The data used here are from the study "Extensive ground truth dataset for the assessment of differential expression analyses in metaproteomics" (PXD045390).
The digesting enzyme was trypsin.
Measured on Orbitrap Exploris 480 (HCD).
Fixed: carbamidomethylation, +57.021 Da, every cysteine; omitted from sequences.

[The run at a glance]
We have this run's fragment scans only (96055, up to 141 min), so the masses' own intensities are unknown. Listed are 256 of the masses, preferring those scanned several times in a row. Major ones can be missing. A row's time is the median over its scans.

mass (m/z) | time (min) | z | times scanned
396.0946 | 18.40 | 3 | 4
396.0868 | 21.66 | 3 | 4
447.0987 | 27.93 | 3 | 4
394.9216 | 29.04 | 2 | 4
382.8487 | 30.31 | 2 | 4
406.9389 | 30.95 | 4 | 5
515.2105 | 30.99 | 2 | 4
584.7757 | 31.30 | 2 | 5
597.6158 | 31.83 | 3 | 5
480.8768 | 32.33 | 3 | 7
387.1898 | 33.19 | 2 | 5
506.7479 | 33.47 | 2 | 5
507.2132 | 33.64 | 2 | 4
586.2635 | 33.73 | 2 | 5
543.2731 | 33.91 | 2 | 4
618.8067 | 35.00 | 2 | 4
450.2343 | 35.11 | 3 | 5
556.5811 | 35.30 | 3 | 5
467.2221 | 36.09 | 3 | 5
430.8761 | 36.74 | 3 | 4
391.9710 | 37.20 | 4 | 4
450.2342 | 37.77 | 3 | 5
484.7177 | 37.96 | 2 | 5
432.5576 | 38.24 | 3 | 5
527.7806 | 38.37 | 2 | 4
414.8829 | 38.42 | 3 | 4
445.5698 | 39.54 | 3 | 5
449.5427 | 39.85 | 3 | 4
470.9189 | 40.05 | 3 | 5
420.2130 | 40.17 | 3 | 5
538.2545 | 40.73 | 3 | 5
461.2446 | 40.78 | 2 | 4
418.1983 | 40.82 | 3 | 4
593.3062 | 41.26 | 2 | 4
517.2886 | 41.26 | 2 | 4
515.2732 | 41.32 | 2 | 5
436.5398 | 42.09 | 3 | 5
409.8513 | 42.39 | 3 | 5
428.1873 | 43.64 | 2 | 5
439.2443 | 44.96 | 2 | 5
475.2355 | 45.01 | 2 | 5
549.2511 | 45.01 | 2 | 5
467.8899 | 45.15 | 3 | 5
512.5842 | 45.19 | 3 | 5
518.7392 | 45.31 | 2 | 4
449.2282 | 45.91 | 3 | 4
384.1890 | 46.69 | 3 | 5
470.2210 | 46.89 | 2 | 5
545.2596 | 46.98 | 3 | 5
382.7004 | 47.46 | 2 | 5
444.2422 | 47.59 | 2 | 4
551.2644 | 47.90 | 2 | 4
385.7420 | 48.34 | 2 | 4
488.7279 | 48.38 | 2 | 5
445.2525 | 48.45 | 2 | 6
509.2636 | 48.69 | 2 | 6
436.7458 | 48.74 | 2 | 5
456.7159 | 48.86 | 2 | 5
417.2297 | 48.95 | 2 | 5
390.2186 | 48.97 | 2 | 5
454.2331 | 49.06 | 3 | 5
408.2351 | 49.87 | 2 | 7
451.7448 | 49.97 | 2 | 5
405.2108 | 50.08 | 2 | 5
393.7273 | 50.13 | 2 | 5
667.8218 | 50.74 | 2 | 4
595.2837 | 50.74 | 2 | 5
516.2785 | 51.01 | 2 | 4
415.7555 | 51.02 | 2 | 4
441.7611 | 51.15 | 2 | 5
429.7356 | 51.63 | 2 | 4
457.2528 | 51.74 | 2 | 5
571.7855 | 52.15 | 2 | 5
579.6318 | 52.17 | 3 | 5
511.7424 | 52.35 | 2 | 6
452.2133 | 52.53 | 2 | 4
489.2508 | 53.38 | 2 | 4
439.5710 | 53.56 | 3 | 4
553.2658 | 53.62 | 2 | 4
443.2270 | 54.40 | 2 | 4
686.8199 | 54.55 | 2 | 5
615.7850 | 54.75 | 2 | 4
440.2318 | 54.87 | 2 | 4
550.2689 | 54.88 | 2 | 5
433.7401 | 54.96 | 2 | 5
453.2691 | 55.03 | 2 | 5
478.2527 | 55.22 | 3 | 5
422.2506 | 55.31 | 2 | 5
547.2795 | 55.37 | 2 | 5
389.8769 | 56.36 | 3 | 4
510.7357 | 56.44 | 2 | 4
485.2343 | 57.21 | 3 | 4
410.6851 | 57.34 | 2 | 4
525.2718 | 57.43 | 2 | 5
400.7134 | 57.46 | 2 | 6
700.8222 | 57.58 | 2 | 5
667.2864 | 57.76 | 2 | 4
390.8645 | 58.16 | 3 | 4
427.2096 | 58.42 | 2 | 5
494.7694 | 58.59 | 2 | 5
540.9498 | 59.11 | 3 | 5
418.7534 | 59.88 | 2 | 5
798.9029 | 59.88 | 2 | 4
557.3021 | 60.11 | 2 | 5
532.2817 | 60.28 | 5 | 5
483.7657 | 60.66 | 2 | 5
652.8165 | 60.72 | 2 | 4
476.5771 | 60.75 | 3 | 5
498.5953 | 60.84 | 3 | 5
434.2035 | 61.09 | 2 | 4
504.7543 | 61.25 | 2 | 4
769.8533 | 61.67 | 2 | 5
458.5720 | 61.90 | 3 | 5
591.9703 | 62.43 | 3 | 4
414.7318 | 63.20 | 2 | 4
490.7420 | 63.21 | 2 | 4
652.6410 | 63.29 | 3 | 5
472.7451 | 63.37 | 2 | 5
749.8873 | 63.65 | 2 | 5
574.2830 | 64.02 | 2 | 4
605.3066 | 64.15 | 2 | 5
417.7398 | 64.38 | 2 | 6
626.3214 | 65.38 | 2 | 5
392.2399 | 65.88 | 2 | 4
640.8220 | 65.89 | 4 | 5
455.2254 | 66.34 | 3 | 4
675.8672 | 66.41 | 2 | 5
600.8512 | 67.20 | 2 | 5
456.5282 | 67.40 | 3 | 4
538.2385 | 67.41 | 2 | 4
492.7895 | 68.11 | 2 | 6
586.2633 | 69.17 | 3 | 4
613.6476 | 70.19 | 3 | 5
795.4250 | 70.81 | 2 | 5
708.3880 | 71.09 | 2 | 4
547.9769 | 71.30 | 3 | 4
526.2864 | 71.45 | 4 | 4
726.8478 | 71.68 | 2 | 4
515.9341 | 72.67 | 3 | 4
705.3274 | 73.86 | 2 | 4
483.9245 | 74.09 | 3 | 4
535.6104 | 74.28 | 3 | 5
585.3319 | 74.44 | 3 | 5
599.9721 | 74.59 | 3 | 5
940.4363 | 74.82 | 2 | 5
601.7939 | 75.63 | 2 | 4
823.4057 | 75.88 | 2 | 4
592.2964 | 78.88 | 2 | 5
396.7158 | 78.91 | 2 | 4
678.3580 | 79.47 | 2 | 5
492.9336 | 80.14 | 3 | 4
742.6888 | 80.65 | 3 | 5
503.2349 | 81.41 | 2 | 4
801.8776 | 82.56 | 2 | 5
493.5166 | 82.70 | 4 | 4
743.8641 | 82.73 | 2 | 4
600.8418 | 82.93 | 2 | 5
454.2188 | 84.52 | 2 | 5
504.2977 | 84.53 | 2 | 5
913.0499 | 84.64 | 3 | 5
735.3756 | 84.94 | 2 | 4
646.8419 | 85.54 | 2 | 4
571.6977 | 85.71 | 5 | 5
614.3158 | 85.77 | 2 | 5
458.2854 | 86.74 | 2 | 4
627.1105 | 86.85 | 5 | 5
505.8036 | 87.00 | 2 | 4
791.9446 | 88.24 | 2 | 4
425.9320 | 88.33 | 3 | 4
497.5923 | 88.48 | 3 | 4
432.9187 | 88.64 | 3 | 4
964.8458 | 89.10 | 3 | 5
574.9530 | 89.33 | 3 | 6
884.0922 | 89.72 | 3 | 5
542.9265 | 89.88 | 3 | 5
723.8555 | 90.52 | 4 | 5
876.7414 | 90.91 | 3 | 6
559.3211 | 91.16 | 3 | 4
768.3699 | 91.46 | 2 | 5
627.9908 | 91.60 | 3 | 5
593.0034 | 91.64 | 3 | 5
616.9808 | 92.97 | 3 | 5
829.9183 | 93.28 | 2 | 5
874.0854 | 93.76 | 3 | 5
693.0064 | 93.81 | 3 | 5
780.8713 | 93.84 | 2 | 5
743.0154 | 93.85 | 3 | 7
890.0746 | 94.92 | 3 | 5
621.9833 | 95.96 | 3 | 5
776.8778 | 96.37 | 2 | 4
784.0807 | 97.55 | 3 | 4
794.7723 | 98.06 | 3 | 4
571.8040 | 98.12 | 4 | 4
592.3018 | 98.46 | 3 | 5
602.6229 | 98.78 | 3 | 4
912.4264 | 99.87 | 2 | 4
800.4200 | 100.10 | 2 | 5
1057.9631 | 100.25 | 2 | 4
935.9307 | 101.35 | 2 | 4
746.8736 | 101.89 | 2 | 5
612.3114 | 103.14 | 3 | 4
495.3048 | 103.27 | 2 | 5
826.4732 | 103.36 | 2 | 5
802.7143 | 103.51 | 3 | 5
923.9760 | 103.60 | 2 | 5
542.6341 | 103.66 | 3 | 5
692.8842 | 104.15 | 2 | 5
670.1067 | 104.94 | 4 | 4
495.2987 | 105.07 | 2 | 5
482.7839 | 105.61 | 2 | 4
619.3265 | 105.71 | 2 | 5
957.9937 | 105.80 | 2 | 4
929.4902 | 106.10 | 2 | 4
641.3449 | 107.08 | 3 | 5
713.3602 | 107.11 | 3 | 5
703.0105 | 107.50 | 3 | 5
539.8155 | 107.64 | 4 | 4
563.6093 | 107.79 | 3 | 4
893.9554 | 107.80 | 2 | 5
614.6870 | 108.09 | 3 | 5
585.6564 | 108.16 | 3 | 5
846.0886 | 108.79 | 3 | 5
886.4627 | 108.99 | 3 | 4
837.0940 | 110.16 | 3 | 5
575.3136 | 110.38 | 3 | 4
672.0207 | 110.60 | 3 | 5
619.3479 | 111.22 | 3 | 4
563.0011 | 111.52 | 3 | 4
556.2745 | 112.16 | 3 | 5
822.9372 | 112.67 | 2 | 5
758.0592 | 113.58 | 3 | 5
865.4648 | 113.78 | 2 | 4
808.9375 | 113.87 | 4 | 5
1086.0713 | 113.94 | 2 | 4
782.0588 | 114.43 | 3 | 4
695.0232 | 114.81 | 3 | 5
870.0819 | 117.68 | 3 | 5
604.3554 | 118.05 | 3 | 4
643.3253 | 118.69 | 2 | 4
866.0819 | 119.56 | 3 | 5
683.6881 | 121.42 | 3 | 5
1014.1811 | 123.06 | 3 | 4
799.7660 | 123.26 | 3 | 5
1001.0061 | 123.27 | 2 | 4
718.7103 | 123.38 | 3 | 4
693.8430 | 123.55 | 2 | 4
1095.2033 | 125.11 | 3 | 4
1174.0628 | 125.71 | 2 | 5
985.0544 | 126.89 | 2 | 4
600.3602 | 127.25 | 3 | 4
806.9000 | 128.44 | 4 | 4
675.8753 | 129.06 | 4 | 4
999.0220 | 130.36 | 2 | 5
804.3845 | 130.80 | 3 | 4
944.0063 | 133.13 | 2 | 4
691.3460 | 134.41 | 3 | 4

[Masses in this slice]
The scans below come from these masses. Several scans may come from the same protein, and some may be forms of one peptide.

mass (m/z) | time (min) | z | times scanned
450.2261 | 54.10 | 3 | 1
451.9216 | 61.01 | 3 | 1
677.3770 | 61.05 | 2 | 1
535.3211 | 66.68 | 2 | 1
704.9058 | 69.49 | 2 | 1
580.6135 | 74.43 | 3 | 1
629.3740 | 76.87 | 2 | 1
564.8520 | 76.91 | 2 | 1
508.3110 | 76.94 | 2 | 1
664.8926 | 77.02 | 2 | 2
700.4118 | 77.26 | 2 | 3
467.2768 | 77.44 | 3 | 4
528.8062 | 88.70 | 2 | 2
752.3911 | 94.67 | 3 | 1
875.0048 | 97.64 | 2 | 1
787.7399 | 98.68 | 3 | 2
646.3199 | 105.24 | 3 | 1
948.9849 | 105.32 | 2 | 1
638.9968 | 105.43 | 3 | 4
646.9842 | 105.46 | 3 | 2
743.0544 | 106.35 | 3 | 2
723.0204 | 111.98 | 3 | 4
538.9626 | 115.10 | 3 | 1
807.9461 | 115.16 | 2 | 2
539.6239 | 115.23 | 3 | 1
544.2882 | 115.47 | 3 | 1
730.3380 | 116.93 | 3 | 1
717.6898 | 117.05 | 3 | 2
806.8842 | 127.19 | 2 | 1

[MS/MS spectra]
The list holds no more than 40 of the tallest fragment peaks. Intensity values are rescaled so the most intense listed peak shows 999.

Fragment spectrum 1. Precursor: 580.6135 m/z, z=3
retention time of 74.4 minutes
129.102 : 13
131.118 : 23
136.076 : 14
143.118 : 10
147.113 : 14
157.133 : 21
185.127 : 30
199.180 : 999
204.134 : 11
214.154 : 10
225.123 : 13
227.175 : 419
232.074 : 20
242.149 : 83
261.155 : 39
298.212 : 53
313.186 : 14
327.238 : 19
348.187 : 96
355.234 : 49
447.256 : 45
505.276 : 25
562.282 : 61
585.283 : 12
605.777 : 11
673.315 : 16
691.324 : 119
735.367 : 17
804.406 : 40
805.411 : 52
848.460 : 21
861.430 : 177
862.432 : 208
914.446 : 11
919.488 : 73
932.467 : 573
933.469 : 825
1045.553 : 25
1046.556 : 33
Marked peaks: no ion series assigned
Best hit: unidentified
Seems to contain ions of: LIAGLEDVSGGK/2 at m/z 579.82, with y1 147.11, y2 204.13, b2 227.18, y3 261.16, b3 298.21, y4 348.19, b4 355.23, y5 447.26, y6 562.28, y7 691.32, y8 804.41, y9 861.43, y10 932.47, y11 1045.55

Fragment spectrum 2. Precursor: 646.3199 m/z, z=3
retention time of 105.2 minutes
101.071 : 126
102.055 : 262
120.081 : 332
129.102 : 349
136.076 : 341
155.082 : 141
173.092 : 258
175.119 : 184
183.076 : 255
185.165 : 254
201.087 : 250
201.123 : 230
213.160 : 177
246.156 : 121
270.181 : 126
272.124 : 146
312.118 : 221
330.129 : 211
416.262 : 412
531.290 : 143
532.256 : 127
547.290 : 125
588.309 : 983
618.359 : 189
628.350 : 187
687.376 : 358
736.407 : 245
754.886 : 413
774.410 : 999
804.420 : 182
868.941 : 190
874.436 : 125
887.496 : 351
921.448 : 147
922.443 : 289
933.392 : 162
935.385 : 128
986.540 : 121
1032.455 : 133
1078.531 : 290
Marked peaks:
- y1 +R, 175.12
- y2 +A, 246.16
- y4 +GI, 416.26
- y5 +D, 531.29
- y6 +G, 588.31
- y7 +V, 687.38
- y8 +S, 774.41
- y9 +L, 887.50
- y15++, 754.89
- y16++ +V, 804.42
- y17++ +E, 868.94
- b2 +EA, 201.09
- b3 +E, 330.13
- b2-H2O, 183.08
- b3-H2O, 312.12
- b9-H2O, 933.39
- b10-H2O, 1032.46
- a1, 102.06
- a2, 173.09
- internal VL-CO, 185.17
- internal LS, 201.12
- internal VL, 213.16
- internal VGD, 272.12
- immonium Q, 101.07
Best hit: EAEVSEVGQVLSVGDGIAR and a sodium ion in place of a proton (+21.982 Da), position not fixed by the fragments (good, 90%)
Source protein: ATP synthase subunit alpha (atpA, Q1MAZ0, Rhizobium johnstonii)

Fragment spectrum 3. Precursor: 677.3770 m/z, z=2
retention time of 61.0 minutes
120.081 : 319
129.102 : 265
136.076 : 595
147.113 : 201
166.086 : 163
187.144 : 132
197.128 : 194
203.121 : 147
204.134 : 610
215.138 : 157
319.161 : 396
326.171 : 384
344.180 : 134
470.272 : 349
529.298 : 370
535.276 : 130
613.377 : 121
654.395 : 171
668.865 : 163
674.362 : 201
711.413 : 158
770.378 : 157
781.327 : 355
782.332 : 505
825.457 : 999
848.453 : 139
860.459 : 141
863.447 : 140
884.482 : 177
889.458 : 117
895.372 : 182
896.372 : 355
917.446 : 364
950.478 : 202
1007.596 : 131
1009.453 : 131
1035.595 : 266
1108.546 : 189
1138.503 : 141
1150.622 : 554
Marked peaks:
- y1 +K, 147.11
- y2 +G, 204.13
- y3 +D, 319.16
- y5 +PI, 529.30
- y9, 884.48
- b4, 470.27
- b6 +AL, 654.40
- b7 +G, 711.41
- b8 +N, 825.46
- b10 +PI, 1035.60
- b11 +D, 1150.62
- y1-H2O, 129.10
- a10, 1007.60
- precursor-NH3++, 668.87
- internal PID, 326.17
Best hit: RVVDALGNPIDGK (firm, 99%)
Source protein: ATP synthase subunit alpha (atpA, Q1MAZ0, Rhizobium johnstonii)

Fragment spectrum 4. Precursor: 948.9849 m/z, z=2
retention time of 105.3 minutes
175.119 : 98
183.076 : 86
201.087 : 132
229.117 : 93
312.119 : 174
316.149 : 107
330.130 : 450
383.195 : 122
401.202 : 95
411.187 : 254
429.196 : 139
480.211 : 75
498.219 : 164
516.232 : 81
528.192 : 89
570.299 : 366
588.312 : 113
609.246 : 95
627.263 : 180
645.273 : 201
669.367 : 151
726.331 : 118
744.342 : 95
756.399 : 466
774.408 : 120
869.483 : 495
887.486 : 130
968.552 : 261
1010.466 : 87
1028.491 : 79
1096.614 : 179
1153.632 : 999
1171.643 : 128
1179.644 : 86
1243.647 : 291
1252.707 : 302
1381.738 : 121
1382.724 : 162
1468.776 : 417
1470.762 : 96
Marked peaks: no ion series assigned
Best hit: unidentified

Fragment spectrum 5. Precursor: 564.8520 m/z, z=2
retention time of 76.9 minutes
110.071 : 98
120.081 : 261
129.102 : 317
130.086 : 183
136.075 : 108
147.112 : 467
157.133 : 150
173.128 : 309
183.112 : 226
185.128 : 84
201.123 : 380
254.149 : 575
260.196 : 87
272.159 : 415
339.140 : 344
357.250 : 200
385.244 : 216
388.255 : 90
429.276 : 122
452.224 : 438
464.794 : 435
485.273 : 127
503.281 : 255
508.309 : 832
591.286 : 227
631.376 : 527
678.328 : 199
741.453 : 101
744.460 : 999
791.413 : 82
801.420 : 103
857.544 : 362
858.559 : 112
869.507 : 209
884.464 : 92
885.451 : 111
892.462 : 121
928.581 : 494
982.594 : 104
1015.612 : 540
Marked peaks:
- y1 +K, 147.11
- y2 +I, 260.20
- y3 +Q, 388.26
- y4 +D, 503.28
- y5 +K, 631.38
- y6 +L, 744.46
- y7 +I, 857.54
- y7++, 429.28
- y8 +A, 928.58
- y8++, 464.79
- y9 +S, 1015.61
- y9++, 508.31
- b2 +IS, 201.12
- b3 +A, 272.16
- b4 +I, 385.24
- b7 +LKD, 741.45
- b8 +Q, 869.51
- b9 +I, 982.59
- y1-H2O, 129.10
- y1-NH3, 130.09
- y4-H2O, 485.27
- b2-H2O, 183.11
- b3-H2O, 254.15
- a2, 173.13
- a4, 357.25
- internal AI-CO, 157.13
- internal AI, 185.13
Best hit: ISAILKDQIK (firm, 99%)
Source protein: ATP synthase subunit alpha (atpA, Q1MAZ0, Rhizobium johnstonii)

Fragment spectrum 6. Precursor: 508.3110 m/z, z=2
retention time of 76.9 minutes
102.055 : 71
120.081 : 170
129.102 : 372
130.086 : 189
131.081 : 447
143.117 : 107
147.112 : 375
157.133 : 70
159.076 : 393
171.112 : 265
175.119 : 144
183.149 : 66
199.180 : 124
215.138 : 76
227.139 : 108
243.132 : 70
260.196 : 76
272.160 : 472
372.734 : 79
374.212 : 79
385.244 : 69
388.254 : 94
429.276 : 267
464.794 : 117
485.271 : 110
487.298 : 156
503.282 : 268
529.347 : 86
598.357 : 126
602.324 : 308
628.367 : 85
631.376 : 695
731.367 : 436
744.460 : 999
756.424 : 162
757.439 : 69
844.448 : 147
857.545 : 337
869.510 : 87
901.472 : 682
Relative to scan 5, the neutral mass is about 113.08 Da lighter. The peaks in common include scan 5's y2, y3, y4, y5, y6, y7, y7++ and y8++. Moved by the same mass: scan 5's b3 to 159.08 (b2 here), b4 to 272.16 (b3 here), b7 to 628.37 (b6 here), b8 to 756.42 (b7 here), b9 to 869.51 (b8 here).
Marked peaks:
- y1 +K, 147.11
- y2 +I, 260.20
- y3 +Q, 388.25
- y4 +D, 503.28
- y5 +K, 631.38
- y6 +L, 744.46
- y6++, 372.73
- y7 +I, 857.55
- y7++, 429.28
- y8++ +A, 464.79
- b2 +SA, 159.08
- b3 +I, 272.16
- b4 +L, 385.24
- b6 +KD, 628.37
- b7 +Q, 756.42
- b8 +I, 869.51
- y1-H2O, 129.10
- y1-NH3, 130.09
- y4-H2O, 485.27
- a2, 131.08
Best hit: SAILKDQIK (firm, 99%)
Source protein: ATP synthase subunit alpha (atpA, Q1MAZ0, Rhizobium johnstonii)

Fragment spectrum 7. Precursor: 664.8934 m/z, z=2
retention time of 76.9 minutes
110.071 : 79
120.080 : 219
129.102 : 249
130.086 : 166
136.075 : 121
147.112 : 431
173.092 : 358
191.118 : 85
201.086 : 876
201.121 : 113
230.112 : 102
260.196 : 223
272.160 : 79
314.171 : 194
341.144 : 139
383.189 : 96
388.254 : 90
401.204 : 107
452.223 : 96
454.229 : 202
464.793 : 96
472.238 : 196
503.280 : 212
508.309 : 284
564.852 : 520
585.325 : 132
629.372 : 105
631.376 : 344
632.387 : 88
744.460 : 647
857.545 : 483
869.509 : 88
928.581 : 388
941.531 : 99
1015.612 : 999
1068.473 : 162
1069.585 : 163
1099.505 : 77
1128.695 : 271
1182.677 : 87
Relative to scan 5, this peptide measures about 200.08 Da heavier. The peaks in common include scan 5's y4, y5, y6, y7, y8, y8++, y9 and y9++. Moved by the same mass: scan 5's b2 to 401.20 (b4 here), b3 to 472.24 (b5 here), b4 to 585.33 (b6 here), b7 to 941.53 (b9 here), b8 to 1069.59 (b10 here).
Marked peaks:
- y1 +K, 147.11
- y2 +I, 260.20
- y3 +Q, 388.25
- y4 +D, 503.28
- y5 +K, 631.38
- y6 +L, 744.46
- y7 +I, 857.55
- y8 +A, 928.58
- y8++, 464.79
- y9 +S, 1015.61
- y9++, 508.31
- y10 +I, 1128.70
- y10++, 564.85
- y11++ +E, 629.37
- b2 +AE, 201.09
- b3 +I, 314.17
- b4 +S, 401.20
- b5 +A, 472.24
- b6 +I, 585.33
- b9 +LKD, 941.53
- b10 +Q, 1069.59
- b11 +I, 1182.68
- y1-H2O, 129.10
- y1-NH3, 130.09
- b4-H2O, 383.19
- b5-H2O, 454.23
- a2, 173.09
- internal IS, 201.12
- internal ISA, 272.16
Best hit: AEISAILKDQIK (firm, 99%)
Source protein: ATP synthase subunit alpha (atpA, Q1MAZ0, Rhizobium johnstonii)

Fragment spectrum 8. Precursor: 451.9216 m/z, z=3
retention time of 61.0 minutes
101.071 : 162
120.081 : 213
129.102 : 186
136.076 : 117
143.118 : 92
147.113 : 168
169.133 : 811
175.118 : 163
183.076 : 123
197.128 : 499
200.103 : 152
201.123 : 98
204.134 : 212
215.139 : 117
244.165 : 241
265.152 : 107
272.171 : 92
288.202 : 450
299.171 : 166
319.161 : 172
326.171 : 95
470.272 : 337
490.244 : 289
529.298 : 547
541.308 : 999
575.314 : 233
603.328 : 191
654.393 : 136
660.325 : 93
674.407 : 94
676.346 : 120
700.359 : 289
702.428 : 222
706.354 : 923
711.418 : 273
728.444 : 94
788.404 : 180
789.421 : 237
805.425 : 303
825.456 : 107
Same neutral mass as scan 3, in a different charge state and at about the same time. Recurring here: that scan's b4, b6, b7, b8, y1, y2, y3 and y5.
Marked peaks:
- y1 +K, 147.11
- y2 +G, 204.13
- y3 +D, 319.16
- y5 +PI, 529.30
- y5++, 265.15
- y7 +GN, 700.36
- b4, 470.27
- b5 +A, 541.31
- b6 +L, 654.39
- b7 +G, 711.42
- b8 +N, 825.46
- y1-H2O, 129.10
- b2-NH3++, 120.08
- internal PID, 326.17
Best hit: RVVDALGNPIDGK (firm, 99%)
Source protein: ATP synthase subunit alpha (atpA, Q1MAZ0, Rhizobium johnstonii)

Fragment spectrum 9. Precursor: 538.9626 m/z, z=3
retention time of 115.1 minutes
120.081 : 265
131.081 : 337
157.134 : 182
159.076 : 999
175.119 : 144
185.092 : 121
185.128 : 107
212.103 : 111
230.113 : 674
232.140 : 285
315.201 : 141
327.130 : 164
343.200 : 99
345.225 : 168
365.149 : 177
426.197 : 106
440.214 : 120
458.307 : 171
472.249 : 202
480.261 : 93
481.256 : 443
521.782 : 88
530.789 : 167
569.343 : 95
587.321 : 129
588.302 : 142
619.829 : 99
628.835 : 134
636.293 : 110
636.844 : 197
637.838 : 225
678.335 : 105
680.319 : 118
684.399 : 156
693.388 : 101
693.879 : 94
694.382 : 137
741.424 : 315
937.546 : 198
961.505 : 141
Marked peaks:
- y1 +R, 175.12
- y2 +G, 232.14
- y3 +L, 345.23
- y4 +L, 458.31
- y6 +PE, 684.40
- y7 +G, 741.42
- y9 +PV, 937.55
- y11++ +D[Cation:Na]V, 587.32
- y12++ +V, 636.84
- y13++ +I, 693.39
- b2 +TG, 159.08
- b3 +A, 230.11
- b4 +I, 343.20
- b7 +VD[Cation:Na]V, 678.34
- y5-H2O, 569.34
- b3-H2O, 212.10
- a2, 131.08
- a4, 315.20
- internal AI-CO, 157.13
- internal AI, 185.13
Best hit: TGAIVDVPVGPELLGR and a sodium ion in place of a proton (+21.982 Da), position not fixed by the fragments (good, 90%)
Source protein: ATP synthase subunit alpha (atpA, Q1MAZ0, Rhizobium johnstonii)

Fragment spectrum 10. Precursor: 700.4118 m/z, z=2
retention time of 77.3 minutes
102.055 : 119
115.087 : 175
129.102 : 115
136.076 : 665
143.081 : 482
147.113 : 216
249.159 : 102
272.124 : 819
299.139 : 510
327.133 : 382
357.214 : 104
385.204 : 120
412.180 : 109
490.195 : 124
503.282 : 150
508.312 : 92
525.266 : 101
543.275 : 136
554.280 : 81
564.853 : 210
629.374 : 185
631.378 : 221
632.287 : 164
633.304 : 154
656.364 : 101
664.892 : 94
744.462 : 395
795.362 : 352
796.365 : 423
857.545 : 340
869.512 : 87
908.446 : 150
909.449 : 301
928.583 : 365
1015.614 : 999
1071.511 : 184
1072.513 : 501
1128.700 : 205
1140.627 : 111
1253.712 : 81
Against scan 7, the neutral mass is about 71.04 Da heavier. Shared peaks include scan 7's y6, y7, y8, y9, y9++, y10, y10++ and y11++. Shifted by that mass: that scan's b2 to 272.12 (b3 here), b3 to 385.20 (b4 here), b5 to 543.28 (b6 here), b6 to 656.36 (b7 here), b10 to 1140.63 (b11 here).
Marked peaks:
- y1 +K, 147.11
- y4 +DQI, 503.28
- y5 +K, 631.38
- y6 +L, 744.46
- y7 +I, 857.55
- y8 +A, 928.58
- y9 +S, 1015.61
- y9++, 508.31
- y10 +I, 1128.70
- y10++, 564.85
- y11++ +E, 629.37
- y12++ +A, 664.89
- b2 +AA, 143.08
- b3 +E, 272.12
- b4 +I, 385.20
- b6 +SA, 543.28
- b7 +I, 656.36
- b11, 1140.63
- b12 +I, 1253.71
- y1-H2O, 129.10
- b6-H2O, 525.27
- a2, 115.09
- a4, 357.21
- immonium E, 102.06
Best hit: AAEISAILKDQIK (firm, 99%)
Source protein: ATP synthase subunit alpha (atpA, Q1MAZ0, Rhizobium johnstonii)
Likely interfering peptide: YYYLYAEDAAR/2 at m/z 699.32, with b2 327.13, b3 490.20, y7 795.36, y8 908.45, y9 1071.51

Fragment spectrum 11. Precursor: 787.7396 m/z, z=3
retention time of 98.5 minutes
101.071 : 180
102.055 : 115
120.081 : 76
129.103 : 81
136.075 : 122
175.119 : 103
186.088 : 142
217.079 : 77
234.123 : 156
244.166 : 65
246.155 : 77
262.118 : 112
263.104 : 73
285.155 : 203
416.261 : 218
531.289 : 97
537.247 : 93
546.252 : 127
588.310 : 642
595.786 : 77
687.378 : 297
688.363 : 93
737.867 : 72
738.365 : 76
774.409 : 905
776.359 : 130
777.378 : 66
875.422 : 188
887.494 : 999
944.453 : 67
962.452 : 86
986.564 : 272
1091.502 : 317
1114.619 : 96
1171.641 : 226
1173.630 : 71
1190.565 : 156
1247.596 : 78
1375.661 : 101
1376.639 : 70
Compared with scan 2, the neutral mass is about 424.26 Da heavier. Shared peaks include scan 2's y1, y2, y4, y5, y6, y7, y8 and y9.
Marked peaks:
- y1 +R, 175.12
- y2 +A, 246.16
- y4 +GI, 416.26
- y5 +D, 531.29
- y6 +G, 588.31
- y7 +V, 687.38
- y8 +S, 774.41
- y9 +L, 887.49
- y10 +V, 986.56
- y11 +Q, 1114.62
- y12 +G, 1171.64
- b2 +NF, 262.12
- b7, 776.36
- b8 +V, 875.42
- b9 +S, 962.45
- b10 +E, 1091.50
- b10++, 546.25
- b11 +V, 1190.57
- b11++, 595.79
- b12 +G, 1247.60
- b13 +Q, 1375.66
- b14++ +V, 737.87
- b9-H2O, 944.45
- b10-H2O++, 537.25
- a2, 234.12
- internal GQ, 186.09
- internal VGQ, 285.16
- immonium Q, 101.07
- immonium E, 102.06
- immonium F, 120.08
- b14++ iso1, 738.37
Best hit: NFGKEAEVSEVGQVLSVGDGIAR (firm, 99%)
Source protein: ATP synthase subunit alpha (atpA, Q1MAZ0, Rhizobium johnstonii)

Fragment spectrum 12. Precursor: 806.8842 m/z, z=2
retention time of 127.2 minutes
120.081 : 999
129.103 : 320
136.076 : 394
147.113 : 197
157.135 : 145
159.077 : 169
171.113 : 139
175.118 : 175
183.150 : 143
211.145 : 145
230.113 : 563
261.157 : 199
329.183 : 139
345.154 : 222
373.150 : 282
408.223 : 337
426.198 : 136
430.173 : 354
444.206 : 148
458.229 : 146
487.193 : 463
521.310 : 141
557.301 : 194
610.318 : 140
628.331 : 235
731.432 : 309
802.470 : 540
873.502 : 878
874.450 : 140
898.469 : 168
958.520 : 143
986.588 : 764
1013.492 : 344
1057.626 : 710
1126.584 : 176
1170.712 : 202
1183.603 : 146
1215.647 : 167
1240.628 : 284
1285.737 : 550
Marked peaks:
- y1 +K, 147.11
- y2 +N, 261.16
- y3 +F, 408.22
- y4 +I, 521.31
- y7 +TEF, 898.47
- y8 +D, 1013.49
- y9 +L, 1126.58
- y10 +G, 1183.60
- y11 +G, 1240.63
- b4, 373.15
- b5 +G, 430.17
- b6 +G, 487.19
- y1-H2O, 129.10
- a4, 345.15
- immonium F, 120.08
Best hit: AN[Ammonia-loss]GFGGLDTEFIFNK (fair, 70%); else another sequence or form (speculative, 30%)
Source protein: sn-glycerol-3-phosphate-binding periplasmic protein UgpB (pRL90111, Q1M8T1, Rhizobium johnstonii), if the peptide is right

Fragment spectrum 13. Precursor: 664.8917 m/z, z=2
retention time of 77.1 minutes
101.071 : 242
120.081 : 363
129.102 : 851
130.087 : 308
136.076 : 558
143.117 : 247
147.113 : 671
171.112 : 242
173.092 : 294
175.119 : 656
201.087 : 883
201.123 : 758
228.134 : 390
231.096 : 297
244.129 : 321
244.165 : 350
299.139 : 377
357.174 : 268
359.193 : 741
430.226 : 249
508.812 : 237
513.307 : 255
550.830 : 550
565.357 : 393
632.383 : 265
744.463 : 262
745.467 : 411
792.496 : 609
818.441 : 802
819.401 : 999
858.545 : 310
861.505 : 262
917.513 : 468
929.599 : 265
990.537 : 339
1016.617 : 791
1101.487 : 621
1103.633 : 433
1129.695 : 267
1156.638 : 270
Marked peaks:
- y1 +K, 147.11
- y6, 744.46
- b2 +AE, 201.09
- y1-H2O, 129.10
- y1-NH3, 130.09
- a2, 173.09
- immonium Q, 101.07
Best hit: AEISAILKDQIK (tentative, 50%); else GLVAASKAGARTAR (speculative, 10%); else another sequence or form (tentative, 40%)
Source protein: ATP synthase subunit alpha (atpA, Q1MAZ0, Rhizobium johnstonii), if the peptide is right

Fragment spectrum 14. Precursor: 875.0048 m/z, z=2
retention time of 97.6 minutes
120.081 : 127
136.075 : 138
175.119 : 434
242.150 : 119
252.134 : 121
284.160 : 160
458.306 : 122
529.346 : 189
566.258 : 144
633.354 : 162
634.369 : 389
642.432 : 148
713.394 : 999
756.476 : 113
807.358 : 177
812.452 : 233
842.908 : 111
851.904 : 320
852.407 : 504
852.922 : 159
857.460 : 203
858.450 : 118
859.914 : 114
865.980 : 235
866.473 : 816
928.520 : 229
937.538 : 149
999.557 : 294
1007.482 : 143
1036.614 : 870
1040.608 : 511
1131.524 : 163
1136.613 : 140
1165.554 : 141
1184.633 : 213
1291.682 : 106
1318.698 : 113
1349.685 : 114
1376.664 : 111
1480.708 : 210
Against scan 9, this peptide measures about 134.13 Da heavier. Recurring here: scan 9's y1, y4 and y9. Moved by the same mass: scan 9's b7 to 812.45 (b8 here).
Marked peaks:
- y1 +R, 175.12
- y4 +LLG, 458.31
- y9, 937.54
- y10 +V, 1036.61
- b7, 713.39
- b8 +V, 812.45
- b13, 1291.68
- precursor-H2O++, 865.98
- precursor-NH3++, 866.47
- internal GAI, 242.15
Best hit: RTGAIVDVPVGPELLGR (good, 90%)
Source protein: ATP synthase subunit alpha (atpA, Q1MAZ0, Rhizobium johnstonii)

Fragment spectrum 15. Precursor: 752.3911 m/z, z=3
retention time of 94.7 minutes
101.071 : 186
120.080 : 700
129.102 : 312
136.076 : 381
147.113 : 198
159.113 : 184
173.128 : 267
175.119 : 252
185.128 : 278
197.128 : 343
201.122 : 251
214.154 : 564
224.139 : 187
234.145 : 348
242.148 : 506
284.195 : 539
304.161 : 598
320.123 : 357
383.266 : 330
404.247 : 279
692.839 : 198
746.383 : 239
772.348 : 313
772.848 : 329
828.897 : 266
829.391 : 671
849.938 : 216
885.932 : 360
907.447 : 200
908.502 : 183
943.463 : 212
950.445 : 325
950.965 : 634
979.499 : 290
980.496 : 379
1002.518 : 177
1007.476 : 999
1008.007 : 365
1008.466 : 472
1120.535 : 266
Marked peaks:
- y1 +K, 147.11
- y2 +S, 234.15
- y4 +GI, 404.25
- y8, 908.50
- y15++, 849.94
- y16++ +D, 907.45
- y17++ +S, 950.97
- b2 +QL, 242.15
- y1-H2O, 129.10
- b2-H2O, 224.14
- b18-H2O++, 1002.52
- a1, 101.07
- a2, 214.15
- precursor-H2O+++, 746.38
- internal LVGI, 383.27
- immonium F, 120.08
- immonium Y, 136.08
Best hit: QLISDFNASQDKYELVGISK (good, 90%)
Source protein: sn-glycerol-3-phosphate-binding periplasmic protein UgpB (pRL90111, Q1M8T1, Rhizobium johnstonii)

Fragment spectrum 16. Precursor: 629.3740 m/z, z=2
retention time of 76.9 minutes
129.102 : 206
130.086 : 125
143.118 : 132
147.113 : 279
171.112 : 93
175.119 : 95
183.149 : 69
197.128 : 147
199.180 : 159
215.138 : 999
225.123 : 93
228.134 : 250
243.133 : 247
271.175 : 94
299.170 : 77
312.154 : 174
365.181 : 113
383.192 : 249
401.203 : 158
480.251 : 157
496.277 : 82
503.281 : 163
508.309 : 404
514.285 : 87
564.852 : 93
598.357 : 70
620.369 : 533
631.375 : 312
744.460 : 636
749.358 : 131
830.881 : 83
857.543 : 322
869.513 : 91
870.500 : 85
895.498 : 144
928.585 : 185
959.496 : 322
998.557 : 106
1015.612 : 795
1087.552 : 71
Relative to scan 7, the neutral mass is about 71.04 Da lighter. The peaks in common include that scan's y4, y5, y6, y7, y8, y9, y9++ and y10++. Shifted by that mass: scan 7's b3 to 243.13 (b2 here), b5 to 401.20 (b4 here), b6 to 514.29 (b5 here), b10 to 998.56 (b9 here).
Marked peaks:
- y1 +K, 147.11
- y4 +DQI, 503.28
- y5 +K, 631.38
- y6 +L, 744.46
- y7 +I, 857.54
- y8 +A, 928.59
- y9 +S, 1015.61
- y9++, 508.31
- y10++ +I, 564.85
- b2 +EI, 243.13
- b4 +SA, 401.20
- b5 +I, 514.29
- b9, 998.56
- y1-H2O, 129.10
- y1-NH3, 130.09
- b2-H2O, 225.12
- b3-H2O, 312.15
- b4-H2O, 383.19
- b5-H2O, 496.28
- a2, 215.14
- precursor-H2O++, 620.37
Best hit: EISAILKDQIK (firm, 99%)
Source protein: ATP synthase subunit alpha (atpA, Q1MAZ0, Rhizobium johnstonii)

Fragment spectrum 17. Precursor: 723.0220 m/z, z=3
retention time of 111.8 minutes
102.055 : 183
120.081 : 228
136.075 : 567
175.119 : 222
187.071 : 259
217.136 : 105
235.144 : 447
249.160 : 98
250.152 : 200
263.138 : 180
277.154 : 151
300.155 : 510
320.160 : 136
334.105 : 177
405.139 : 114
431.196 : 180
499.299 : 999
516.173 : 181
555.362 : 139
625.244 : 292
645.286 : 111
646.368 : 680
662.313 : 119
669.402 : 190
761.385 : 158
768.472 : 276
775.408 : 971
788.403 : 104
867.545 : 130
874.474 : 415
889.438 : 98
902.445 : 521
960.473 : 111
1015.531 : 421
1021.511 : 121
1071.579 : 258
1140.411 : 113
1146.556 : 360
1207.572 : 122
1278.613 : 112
Marked peaks:
- y1 +R, 175.12
- y5, 499.30
- y5++, 250.15
- y6 +F, 646.37
- y7 +E, 775.41
- y8 +V, 874.47
- y9 +M[Oxidation], 1021.51
- y11 +GE, 1207.57
- y12 +A, 1278.61
- b2 +VY, 263.14
- b3 +G, 320.16
- b6 +LDN, 662.31
- b7 +V, 761.39
- b8 +Q, 889.44
- b9 +A, 960.47
- b6-NH3, 645.29
- a2, 235.14
- internal GE, 187.07
- internal GEM[Oxidation], 334.11
- internal AGEM[Oxidation], 405.14
- immonium E, 102.06
- immonium F, 120.08
- immonium Y, 136.08
Best hit: VYGLDNVQAGEM[Oxidation]VEFPGGIR (firm, 99%)
Source protein: ATP synthase subunit alpha (atpA, Q1MAZ0, Rhizobium johnstonii)

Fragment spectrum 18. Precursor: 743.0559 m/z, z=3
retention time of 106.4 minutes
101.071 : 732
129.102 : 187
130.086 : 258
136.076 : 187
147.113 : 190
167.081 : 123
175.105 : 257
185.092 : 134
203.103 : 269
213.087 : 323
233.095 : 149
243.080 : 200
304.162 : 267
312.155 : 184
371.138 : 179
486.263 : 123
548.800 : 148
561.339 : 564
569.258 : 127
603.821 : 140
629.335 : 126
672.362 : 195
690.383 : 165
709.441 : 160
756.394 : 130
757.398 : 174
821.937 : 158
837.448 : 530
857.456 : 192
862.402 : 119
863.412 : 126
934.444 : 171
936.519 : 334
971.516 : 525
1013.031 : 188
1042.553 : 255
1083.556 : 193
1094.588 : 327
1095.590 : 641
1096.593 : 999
Marked peaks:
- y2 +ER, 304.16
- y8, 971.52
- y8++, 486.26
- y9 +A, 1042.55
- y12++ +TSI, 672.36
- y15++ +GEI, 821.94
- y16++ +A, 857.46
- y19++ +PDV, 1013.03
- b2 +TT, 203.10
- b2-H2O, 185.09
- a2, 175.11
- internal PDV, 312.16
- internal PDVAGE, 569.26
Best hit: TTPDVAGEITSIAPDIVKDER (good, 90%)
Source protein: Membrane fusion protein (MFP) family protein (prsE, Q1MD32, Rhizobium johnstonii)
Likely interfering peptide: GTDGAM[Oxidation]VFEPGFLK/2 at m/z 742.85, with y1 147.11, y5 561.34, y6 690.38, y7 837.45, y8 936.52, y9 1083.56

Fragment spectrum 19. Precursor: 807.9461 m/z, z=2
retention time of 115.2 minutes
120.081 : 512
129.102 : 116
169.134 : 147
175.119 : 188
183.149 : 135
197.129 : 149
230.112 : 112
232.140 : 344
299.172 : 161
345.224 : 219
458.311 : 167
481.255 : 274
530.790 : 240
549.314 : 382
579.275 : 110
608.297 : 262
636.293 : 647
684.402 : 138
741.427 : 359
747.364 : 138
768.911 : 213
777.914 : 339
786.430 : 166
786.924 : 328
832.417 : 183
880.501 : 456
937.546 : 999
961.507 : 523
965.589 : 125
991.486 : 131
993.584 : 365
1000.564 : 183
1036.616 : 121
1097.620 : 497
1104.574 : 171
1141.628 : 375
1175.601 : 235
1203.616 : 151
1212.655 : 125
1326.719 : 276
The same neutral mass as scan 9, at another charge and at about the same time. The peaks in common include that scan's b3, y1, y2, y3, y4, y6, y7 and y9.
Marked peaks:
- y1 +R, 175.12
- y2 +G, 232.14
- y3 +L, 345.22
- y4 +L, 458.31
- y6 +PE, 684.40
- y7 +G, 741.43
- y9 +PV, 937.55
- y10 +V, 1036.62
- b3 +TGA, 230.11
- b6 +IVD[Cation:Na], 579.28
Best hit: TGAIVDVPVGPELLGR with a sodium ion in place of a proton (+21.982 Da); the site is not settled (good, 90%)
Source protein: ATP synthase subunit alpha (atpA, Q1MAZ0, Rhizobium johnstonii)

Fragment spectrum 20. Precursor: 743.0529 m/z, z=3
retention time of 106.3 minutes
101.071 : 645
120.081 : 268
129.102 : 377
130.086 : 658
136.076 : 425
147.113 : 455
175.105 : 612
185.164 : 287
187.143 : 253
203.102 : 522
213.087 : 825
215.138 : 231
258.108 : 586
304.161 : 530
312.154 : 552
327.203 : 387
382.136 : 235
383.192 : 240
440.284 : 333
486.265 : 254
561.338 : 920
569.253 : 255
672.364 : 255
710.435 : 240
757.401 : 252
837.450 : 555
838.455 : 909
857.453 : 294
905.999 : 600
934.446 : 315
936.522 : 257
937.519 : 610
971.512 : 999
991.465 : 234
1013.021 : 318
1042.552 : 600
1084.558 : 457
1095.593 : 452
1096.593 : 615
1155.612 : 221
The same precursor as scan 18 and at about the same time. Shared peaks include scan 18's b2, y2, y8, y8++, y9, y12++, y16++ and y19++.
Marked peaks:
- y2 +ER, 304.16
- y8, 971.51
- y8++, 486.27
- y9 +A, 1042.55
- y12++ +TSI, 672.36
- y16++, 857.45
- y19++ +PDV, 1013.02
- b2 +TT, 203.10
- a2, 175.11
- internal AGE, 258.11
- internal PDV, 312.15
- internal PDVA, 383.19
- internal PDVAGE, 569.25
Best hit: TTPDVAGEITSIAPDIVKDER (good, 90%)
Source protein: Membrane fusion protein (MFP) family protein (prsE, Q1MD32, Rhizobium johnstonii)

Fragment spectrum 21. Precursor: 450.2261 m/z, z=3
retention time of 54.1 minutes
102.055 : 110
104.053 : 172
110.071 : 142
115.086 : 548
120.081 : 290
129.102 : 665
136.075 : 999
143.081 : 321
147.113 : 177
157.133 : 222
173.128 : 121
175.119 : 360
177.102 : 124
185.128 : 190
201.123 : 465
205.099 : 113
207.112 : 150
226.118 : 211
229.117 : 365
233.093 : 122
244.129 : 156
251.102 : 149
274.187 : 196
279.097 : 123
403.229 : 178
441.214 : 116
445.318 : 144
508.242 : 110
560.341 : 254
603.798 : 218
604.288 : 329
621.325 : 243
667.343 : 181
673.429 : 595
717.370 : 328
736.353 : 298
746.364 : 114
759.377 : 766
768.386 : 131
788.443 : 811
Marked peaks:
- y1 +R, 175.12
- y6, 759.38
- y10++, 603.80
- b2 +AA, 143.08
- a2, 115.09
- immonium E, 102.06
- immonium F, 120.08
Best hit: AAGFDKPAETWR (good, 90%)
Source protein: sn-glycerol-3-phosphate-binding periplasmic protein UgpB (pRL90111, Q1M8T1, Rhizobium johnstonii)

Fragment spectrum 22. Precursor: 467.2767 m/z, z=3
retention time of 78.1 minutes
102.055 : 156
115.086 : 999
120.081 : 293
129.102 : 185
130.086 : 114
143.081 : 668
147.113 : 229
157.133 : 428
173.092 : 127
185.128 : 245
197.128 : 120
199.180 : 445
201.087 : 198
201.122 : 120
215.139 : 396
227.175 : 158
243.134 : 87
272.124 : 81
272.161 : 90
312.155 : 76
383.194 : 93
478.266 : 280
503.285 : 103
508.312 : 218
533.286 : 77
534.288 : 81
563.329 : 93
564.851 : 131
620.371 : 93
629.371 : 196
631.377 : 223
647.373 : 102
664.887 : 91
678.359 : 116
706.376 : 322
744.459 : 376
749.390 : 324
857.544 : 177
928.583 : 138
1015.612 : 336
Same neutral mass as scan 10, in a different charge state. Recurring here: that scan's y6, y7, y8, y9, y9++, y10++, y11++ and y12++.
Marked peaks:
- y1 +K, 147.11
- y4 +DQI, 503.29
- y5 +K, 631.38
- y6 +L, 744.46
- y7 +I, 857.54
- y8 +A, 928.58
- y9 +S, 1015.61
- y9++, 508.31
- y10++ +I, 564.85
- y11++ +E, 629.37
- y12++ +A, 664.89
- b2 +AA, 143.08
- b3 +E, 272.12
- y1-H2O, 129.10
- y1-NH3, 130.09
- y11-H2O++, 620.37
- a2, 115.09
- internal AI-CO, 157.13
- internal AE-CO, 173.09
- internal AI, 185.13
- internal IL-CO, 199.18
- internal AE, 201.09
- internal IS, 201.12
- internal EI-CO, 215.14
- internal IL, 227.18
- internal EI, 243.13
- internal ISA, 272.16
- immonium E, 102.06
Best hit: AAEISAILKDQIK (firm, 99%)
Source protein: ATP synthase subunit alpha (atpA, Q1MAZ0, Rhizobium johnstonii)

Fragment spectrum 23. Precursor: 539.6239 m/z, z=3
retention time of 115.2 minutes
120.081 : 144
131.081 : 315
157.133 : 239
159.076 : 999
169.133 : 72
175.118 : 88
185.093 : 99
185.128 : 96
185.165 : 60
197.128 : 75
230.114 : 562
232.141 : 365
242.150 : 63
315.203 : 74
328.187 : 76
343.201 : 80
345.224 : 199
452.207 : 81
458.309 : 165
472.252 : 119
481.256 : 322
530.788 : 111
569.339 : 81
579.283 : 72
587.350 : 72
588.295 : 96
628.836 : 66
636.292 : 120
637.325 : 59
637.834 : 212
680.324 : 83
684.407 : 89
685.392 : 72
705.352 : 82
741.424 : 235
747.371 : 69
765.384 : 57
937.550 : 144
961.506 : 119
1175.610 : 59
Marked peaks: no ion series assigned
Best hit: unknown

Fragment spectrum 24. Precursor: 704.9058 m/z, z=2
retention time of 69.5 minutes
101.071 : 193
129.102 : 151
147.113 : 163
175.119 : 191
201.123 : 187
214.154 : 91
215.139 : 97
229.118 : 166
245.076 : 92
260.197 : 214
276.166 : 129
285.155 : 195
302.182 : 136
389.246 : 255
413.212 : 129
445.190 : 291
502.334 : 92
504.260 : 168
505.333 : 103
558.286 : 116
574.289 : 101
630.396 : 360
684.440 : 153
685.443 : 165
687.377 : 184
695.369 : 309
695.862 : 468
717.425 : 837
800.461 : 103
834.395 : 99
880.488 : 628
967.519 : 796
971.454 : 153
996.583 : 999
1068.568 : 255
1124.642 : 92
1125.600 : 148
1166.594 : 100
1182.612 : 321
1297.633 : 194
Marked peaks:
- y1 +R, 175.12
- y5, 574.29
- y6 +I, 687.38
- y7 +L, 800.46
- y9 +PV, 996.58
- y10 +Q, 1124.64
- b3 +VGQ, 285.16
- b4 +Q, 413.21
- a2, 129.10
- immonium Q, 101.07
Best hit: VGQQPVLIQAAER (fair, 80%); else another sequence or form (speculative, 20%)
Source protein: sn-glycerol-3-phosphate-binding periplasmic protein UgpB (pRL90111, Q1M8T1, Rhizobium johnstonii), if the peptide is right
Likely interfering peptide: LDGGTSYSGAIITR/2 at m/z 705.87, with b2 229.12, y2 276.17, y4 502.33, y6 630.40, y7 717.43, y8 880.49, y9 967.52, y10 1068.57, y12 1182.61, y13 1297.63

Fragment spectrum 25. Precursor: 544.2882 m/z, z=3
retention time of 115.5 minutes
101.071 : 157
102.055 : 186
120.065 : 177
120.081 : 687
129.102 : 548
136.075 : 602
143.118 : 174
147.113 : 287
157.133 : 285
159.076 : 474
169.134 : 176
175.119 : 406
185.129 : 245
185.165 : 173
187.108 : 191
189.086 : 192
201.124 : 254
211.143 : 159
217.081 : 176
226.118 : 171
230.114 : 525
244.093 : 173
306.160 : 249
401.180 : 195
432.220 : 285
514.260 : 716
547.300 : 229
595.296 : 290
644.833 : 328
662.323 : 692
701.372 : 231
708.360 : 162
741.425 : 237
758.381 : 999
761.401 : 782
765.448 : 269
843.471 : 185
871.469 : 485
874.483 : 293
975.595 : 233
Marked peaks:
- y1 +R, 175.12
- y7, 741.43
- y11++, 595.30
- y12++ +V, 644.83
- y13++ +I, 701.37
- b2 +TG, 159.08
- b3 +A, 230.11
- immonium E, 102.06
Best hit: TGAIVDVPVGPELLGR, carrying a calcium ion in place of two protons (+37.947 Da) at an undetermined site (tentative, 40%); else another sequence or form (tentative, 60%)
Source protein: ATP synthase subunit alpha (atpA, Q1MAZ0, Rhizobium johnstonii), if the peptide is right

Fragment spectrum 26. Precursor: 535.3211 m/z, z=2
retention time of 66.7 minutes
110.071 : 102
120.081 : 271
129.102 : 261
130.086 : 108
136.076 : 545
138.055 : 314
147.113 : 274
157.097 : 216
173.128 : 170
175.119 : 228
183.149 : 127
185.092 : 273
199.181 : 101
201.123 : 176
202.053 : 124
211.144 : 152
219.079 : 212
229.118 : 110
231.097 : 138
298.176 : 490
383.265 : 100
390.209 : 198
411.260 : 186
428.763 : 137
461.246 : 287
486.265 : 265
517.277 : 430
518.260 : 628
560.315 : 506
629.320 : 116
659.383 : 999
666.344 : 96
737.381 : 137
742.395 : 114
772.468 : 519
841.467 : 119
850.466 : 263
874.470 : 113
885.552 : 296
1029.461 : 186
Marked peaks:
- y1 +R, 175.12
- y5, 560.32
- y6 +V, 659.38
- y7 +I, 772.47
- y8 +L, 885.55
- b2 +SP, 185.09
- b3 +L, 298.18
- b4 +I, 411.26
- y4-NH3, 486.27
- a2, 157.10
- a4, 383.27
Best hit: SPLIVGQVTR (firm, 99%)
Source protein: sn-glycerol-3-phosphate-binding periplasmic protein UgpB (pRL90111, Q1M8T1, Rhizobium johnstonii)

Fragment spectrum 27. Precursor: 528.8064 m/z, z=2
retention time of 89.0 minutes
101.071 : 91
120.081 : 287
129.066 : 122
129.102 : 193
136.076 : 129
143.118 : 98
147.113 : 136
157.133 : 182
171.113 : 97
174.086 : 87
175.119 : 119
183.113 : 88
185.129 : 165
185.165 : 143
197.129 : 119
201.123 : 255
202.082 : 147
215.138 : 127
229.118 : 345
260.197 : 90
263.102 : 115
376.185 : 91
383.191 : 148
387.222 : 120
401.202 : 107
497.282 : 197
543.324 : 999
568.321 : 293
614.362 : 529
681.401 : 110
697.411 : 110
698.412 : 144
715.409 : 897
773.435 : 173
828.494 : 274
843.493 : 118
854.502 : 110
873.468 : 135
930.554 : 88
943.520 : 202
Marked peaks:
- y1 +R, 175.12
- y5, 543.32
- y6 +A, 614.36
- y7 +T, 715.41
- y8 +I, 828.49
- y9 +D, 943.52
- b2 +LD, 229.12
- a2, 201.12
- internal IT-H2O, 197.13
- internal IT, 215.14
- internal DITA, 401.20
Best hit: LDITAPLTGR (firm, 99%)
Source protein: Membrane fusion protein (MFP) family protein (prsE, Q1MD32, Rhizobium johnstonii)

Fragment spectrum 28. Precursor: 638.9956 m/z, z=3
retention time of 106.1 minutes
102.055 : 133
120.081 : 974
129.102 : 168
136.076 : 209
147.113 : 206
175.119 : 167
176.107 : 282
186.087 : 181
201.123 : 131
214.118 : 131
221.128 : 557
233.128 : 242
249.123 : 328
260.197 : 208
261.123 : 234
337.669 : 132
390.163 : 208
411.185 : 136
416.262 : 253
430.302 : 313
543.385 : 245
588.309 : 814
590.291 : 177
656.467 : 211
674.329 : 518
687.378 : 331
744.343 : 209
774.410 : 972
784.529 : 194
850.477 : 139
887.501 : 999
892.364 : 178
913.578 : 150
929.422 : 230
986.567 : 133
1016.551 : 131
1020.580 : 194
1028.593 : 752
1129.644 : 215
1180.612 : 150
Compared with scan 2, this peptide measures about 21.97 Da lighter. Shared peaks include scan 2's y1, y4, y6, y7, y8 and y9.
Marked peaks:
- y1 +R, 175.12
- y4 +GIA, 416.26
- y6 +GD, 588.31
- y7 +V, 687.38
- y8 +S, 774.41
- y9 +L, 887.50
- y10 +V, 986.57
- b7, 744.34
- b9 +GQ, 929.42
- b4-H2O, 411.19
- a1, 102.06
Best hit: EAEVSEVGQVLSVGDGIAR (good, 90%)
Source protein: ATP synthase subunit alpha (atpA, Q1MAZ0, Rhizobium johnstonii)
Likely interfering peptide: FTDEQIIGILK/2 at m/z 638.86, with y1 147.11, b2 249.12, y2 260.20, y4 430.30, y5 543.39, y6 656.47, y7 784.53, y8 913.58, y9 1028.59, y10 1129.64

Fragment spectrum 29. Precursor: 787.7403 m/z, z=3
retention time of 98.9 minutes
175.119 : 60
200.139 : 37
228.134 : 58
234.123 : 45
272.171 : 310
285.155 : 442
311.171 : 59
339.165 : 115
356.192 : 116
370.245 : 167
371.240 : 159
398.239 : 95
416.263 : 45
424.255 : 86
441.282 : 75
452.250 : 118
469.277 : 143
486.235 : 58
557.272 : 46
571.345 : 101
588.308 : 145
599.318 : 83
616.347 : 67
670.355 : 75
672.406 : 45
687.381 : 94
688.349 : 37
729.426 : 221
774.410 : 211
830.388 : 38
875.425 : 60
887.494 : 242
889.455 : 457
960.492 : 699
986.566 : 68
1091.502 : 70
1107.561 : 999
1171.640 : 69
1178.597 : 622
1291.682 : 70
The same precursor as scan 11 and at about the same time. Recurring here: scan 11's y1, y4, y6, y7, y8, y9, y10 and y12.
Marked peaks:
- y1 +R, 175.12
- y4 +GIA, 416.26
- y6 +GD, 588.31
- y7 +V, 687.38
- y8 +S, 774.41
- y9 +L, 887.49
- y10 +V, 986.57
- y12 +GQ, 1171.64
- b8, 875.43
- b10 +SE, 1091.50
- y7-NH3, 670.36
- a2, 234.12
Best hit: NFGKEAEVSEVGQVLSVGDGIAR (good, 90%)
Source protein: ATP synthase subunit alpha (atpA, Q1MAZ0, Rhizobium johnstonii)
Likely interfering peptide: LGNLAFACGTSIVPR/2 at m/z 788.42, with y2 272.17, b3 285.16, y3 371.24, b4 398.24, b5 469.28, b6 616.35, y6 672.41, y7 729.43, y8 889.46, y9 960.49, y10 1107.56, y11 1178.60, y12 1291.68

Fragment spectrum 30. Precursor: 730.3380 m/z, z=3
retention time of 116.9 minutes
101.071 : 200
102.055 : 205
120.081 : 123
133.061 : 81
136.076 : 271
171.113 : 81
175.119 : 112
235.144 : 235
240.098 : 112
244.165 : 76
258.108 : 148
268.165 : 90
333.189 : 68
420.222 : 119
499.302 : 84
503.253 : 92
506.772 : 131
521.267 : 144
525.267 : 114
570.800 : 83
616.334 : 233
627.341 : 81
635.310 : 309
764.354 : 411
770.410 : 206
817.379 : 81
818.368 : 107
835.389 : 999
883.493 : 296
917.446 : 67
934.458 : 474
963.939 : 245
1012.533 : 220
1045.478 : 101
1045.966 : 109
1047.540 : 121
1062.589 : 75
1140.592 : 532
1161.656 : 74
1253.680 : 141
Marked peaks:
- y1 +R, 175.12
- y5, 499.30
- y14++, 764.35
- y18++, 963.94
- y19++ +Y, 1045.48
- a2, 235.14
- immonium Q, 101.07
- immonium E, 102.06
- immonium F, 120.08
- immonium Y, 136.08
Best hit: VYGLDNVQAGEMVEFPGGIR and a calcium ion in place of two protons (+37.947 Da), position not fixed by the fragments (speculative, 25%); else another sequence or form (fair, 75%)
Source protein: ATP synthase subunit alpha (atpA, Q1MAZ0, Rhizobium johnstonii), if the peptide is right

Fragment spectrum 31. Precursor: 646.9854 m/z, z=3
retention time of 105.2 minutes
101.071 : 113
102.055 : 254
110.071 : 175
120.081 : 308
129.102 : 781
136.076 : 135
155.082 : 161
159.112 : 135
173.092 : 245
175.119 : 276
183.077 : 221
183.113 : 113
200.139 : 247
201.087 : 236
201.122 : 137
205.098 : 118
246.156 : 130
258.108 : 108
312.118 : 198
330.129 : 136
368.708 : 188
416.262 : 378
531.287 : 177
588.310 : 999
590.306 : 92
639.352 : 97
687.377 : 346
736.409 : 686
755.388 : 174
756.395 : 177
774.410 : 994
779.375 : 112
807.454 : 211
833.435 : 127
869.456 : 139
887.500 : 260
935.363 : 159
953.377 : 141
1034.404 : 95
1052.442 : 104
Against scan 28, this peptide measures about 23.97 Da heavier. The peaks in common include that scan's y1, y4, y6, y7, y8 and y9. Shifted by that mass: that scan's b9 to 953.38.
Marked peaks:
- y1 +R, 175.12
- y2 +A, 246.16
- y4 +GI, 416.26
- y5 +D, 531.29
- y6 +G, 588.31
- y7 +V, 687.38
- y8 +S, 774.41
- y9 +L, 887.50
- b2 +EA, 201.09
- b3 +E, 330.13
- b9, 953.38
- b10 +V, 1052.44
- y8-H2O, 756.40
- b2-H2O, 183.08
- b3-H2O, 312.12
- b9-H2O, 935.36
- a1, 102.06
- a2, 173.09
- internal LS-H2O, 183.11
- internal LS, 201.12
- immonium Q, 101.07
Best hit: EAEVSEVGQVLSVGDGIAR, carrying an aluminium ion in place of three protons (+23.958 Da) at an undetermined site (good, 90%)
Source protein: ATP synthase subunit alpha (atpA, Q1MAZ0, Rhizobium johnstonii)

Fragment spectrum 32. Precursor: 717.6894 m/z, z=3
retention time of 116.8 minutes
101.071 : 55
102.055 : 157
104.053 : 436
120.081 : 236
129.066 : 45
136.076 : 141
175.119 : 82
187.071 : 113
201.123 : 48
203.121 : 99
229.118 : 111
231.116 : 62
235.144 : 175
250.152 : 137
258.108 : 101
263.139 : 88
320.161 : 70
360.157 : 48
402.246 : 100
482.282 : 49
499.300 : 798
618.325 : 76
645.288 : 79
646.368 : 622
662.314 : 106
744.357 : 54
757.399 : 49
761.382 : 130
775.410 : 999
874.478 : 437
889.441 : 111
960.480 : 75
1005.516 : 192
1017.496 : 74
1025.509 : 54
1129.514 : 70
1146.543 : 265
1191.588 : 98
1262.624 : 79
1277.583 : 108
Relative to scan 17, the neutral mass is about 16.00 Da lighter. Shared peaks include that scan's b8, b9, y1, y5, y5++, y6, y7 and y8. Moved by the same mass: scan 17's y9 to 1005.52, y11 to 1191.59, y12 to 1262.62.
Marked peaks:
- y1 +R, 175.12
- y4 +GGI, 402.25
- y5 +P, 499.30
- y5++, 250.15
- y6 +F, 646.37
- y7 +E, 775.41
- y8 +V, 874.48
- y9 +M, 1005.52
- y11 +GE, 1191.59
- y12 +A, 1262.62
- b2 +VY, 263.14
- b3 +G, 320.16
- b6 +LDN, 662.31
- b7 +V, 761.38
- b8 +Q, 889.44
- b9 +A, 960.48
- b10 +G, 1017.50
- b11 +E, 1146.54
- b12 +M, 1277.58
- y7-H2O, 757.40
- b6-NH3, 645.29
- b7-NH3, 744.36
- b11-NH3, 1129.51
- a2, 235.14
- internal AG, 129.07
- internal GE, 187.07
- internal LD-CO, 201.12
- internal MV-CO, 203.12
- internal LD, 229.12
- internal MV, 231.12
- internal AGE, 258.11
- internal EMV, 360.16
- immonium Q, 101.07
- immonium E, 102.06
- immonium M, 104.05
- immonium F, 120.08
- immonium Y, 136.08
Best hit: VYGLDNVQAGEMVEFPGGIR (firm, 99%)
Source protein: ATP synthase subunit alpha (atpA, Q1MAZ0, Rhizobium johnstonii)

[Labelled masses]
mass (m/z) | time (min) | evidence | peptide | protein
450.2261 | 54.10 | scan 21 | AAGFDKPAETWR | sn-glycerol-3-phosphate-binding periplasmic protein UgpB (Q1M8T1)
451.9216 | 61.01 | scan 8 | RVVDALGNPIDGK | atpA
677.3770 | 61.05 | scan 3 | RVVDALGNPIDGK | atpA
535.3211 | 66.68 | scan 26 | SPLIVGQVTR | sn-glycerol-3-phosphate-binding periplasmic protein UgpB (Q1M8T1)
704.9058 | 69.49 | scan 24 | VGQQPVLIQAAER (uncertain) | sn-glycerol-3-phosphate-binding periplasmic protein UgpB (Q1M8T1), if the peptide is right
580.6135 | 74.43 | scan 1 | unlabelled | -
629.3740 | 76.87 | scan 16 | EISAILKDQIK | atpA
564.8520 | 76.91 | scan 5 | ISAILKDQIK | atpA
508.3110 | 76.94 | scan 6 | SAILKDQIK | atpA
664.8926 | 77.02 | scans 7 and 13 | AEISAILKDQIK | atpA
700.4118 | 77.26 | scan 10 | AAEISAILKDQIK | atpA
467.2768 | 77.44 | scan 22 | AAEISAILKDQIK | atpA
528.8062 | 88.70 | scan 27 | LDITAPLTGR | prsE
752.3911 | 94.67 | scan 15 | QLISDFNASQDKYELVGISK | sn-glycerol-3-phosphate-binding periplasmic protein UgpB (Q1M8T1)
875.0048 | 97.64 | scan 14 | RTGAIVDVPVGPELLGR | atpA
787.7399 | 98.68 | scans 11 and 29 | NFGKEAEVSEVGQVLSVGDGIAR | atpA
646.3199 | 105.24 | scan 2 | EAEVSEVGQVLSVGDGIAR and a sodium ion in place of a proton (+21.982 Da), position not fixed by the fragments | atpA
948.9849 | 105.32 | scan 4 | unlabelled | -
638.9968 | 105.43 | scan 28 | EAEVSEVGQVLSVGDGIAR | atpA
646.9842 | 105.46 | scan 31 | EAEVSEVGQVLSVGDGIAR and an aluminium ion in place of three protons (+23.958 Da), position not fixed by the fragments | atpA
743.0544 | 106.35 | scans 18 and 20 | TTPDVAGEITSIAPDIVKDER | prsE
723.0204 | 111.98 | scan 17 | VYGLDNVQAGEM[Oxidation]VEFPGGIR | atpA
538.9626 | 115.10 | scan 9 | TGAIVDVPVGPELLGR plus a sodium ion in place of a proton (+21.982 Da), site not determined | atpA
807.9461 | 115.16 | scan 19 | TGAIVDVPVGPELLGR plus a sodium ion in place of a proton (+21.982 Da), site not determined | atpA
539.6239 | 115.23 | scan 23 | unlabelled | -
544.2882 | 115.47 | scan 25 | TGAIVDVPVGPELLGR + a calcium ion in place of two protons (+37.947 Da) (site open) (only a guess) | atpA, if the peptide is right
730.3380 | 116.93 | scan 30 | VYGLDNVQAGEMVEFPGGIR and a calcium ion in place of two protons (+37.947 Da), position not fixed by the fragments (only a guess) | atpA, if the peptide is right
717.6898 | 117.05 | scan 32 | VYGLDNVQAGEMVEFPGGIR | atpA
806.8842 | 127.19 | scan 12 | AN[Ammonia-loss]GFGGLDTEFIFNK (uncertain) | sn-glycerol-3-phosphate-binding periplasmic protein UgpB (Q1M8T1), if the peptide is right

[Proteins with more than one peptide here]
- Scans 2, 3, 5, 6, 7, 8, 9, 10, 11, 14, 16, 17, 19, 22, 28, 29, 31 and 32: 11 peptides of ATP synthase subunit alpha (atpA, Q1MAZ0, Rhizobium johnstonii). These scans cover residues 5-60 and 90-118 of its 509 residues. Scans 13, 25 and 30 may belong here too.
- Scans 15, 21 and 26: 3 peptides of sn-glycerol-3-phosphate-binding periplasmic protein UgpB (pRL90111, Q1M8T1, Rhizobium johnstonii). These scans cover residues 53-72, 165-176 and 236-245 of its 446 residues. Scans 12 and 24 may belong here too.
- Scans 18, 20 and 27: 2 peptides of Membrane fusion protein (MFP) family protein (prsE, Q1MD32, Rhizobium johnstonii). These scans cover residues 285-294 and 354-374 of its 435 residues.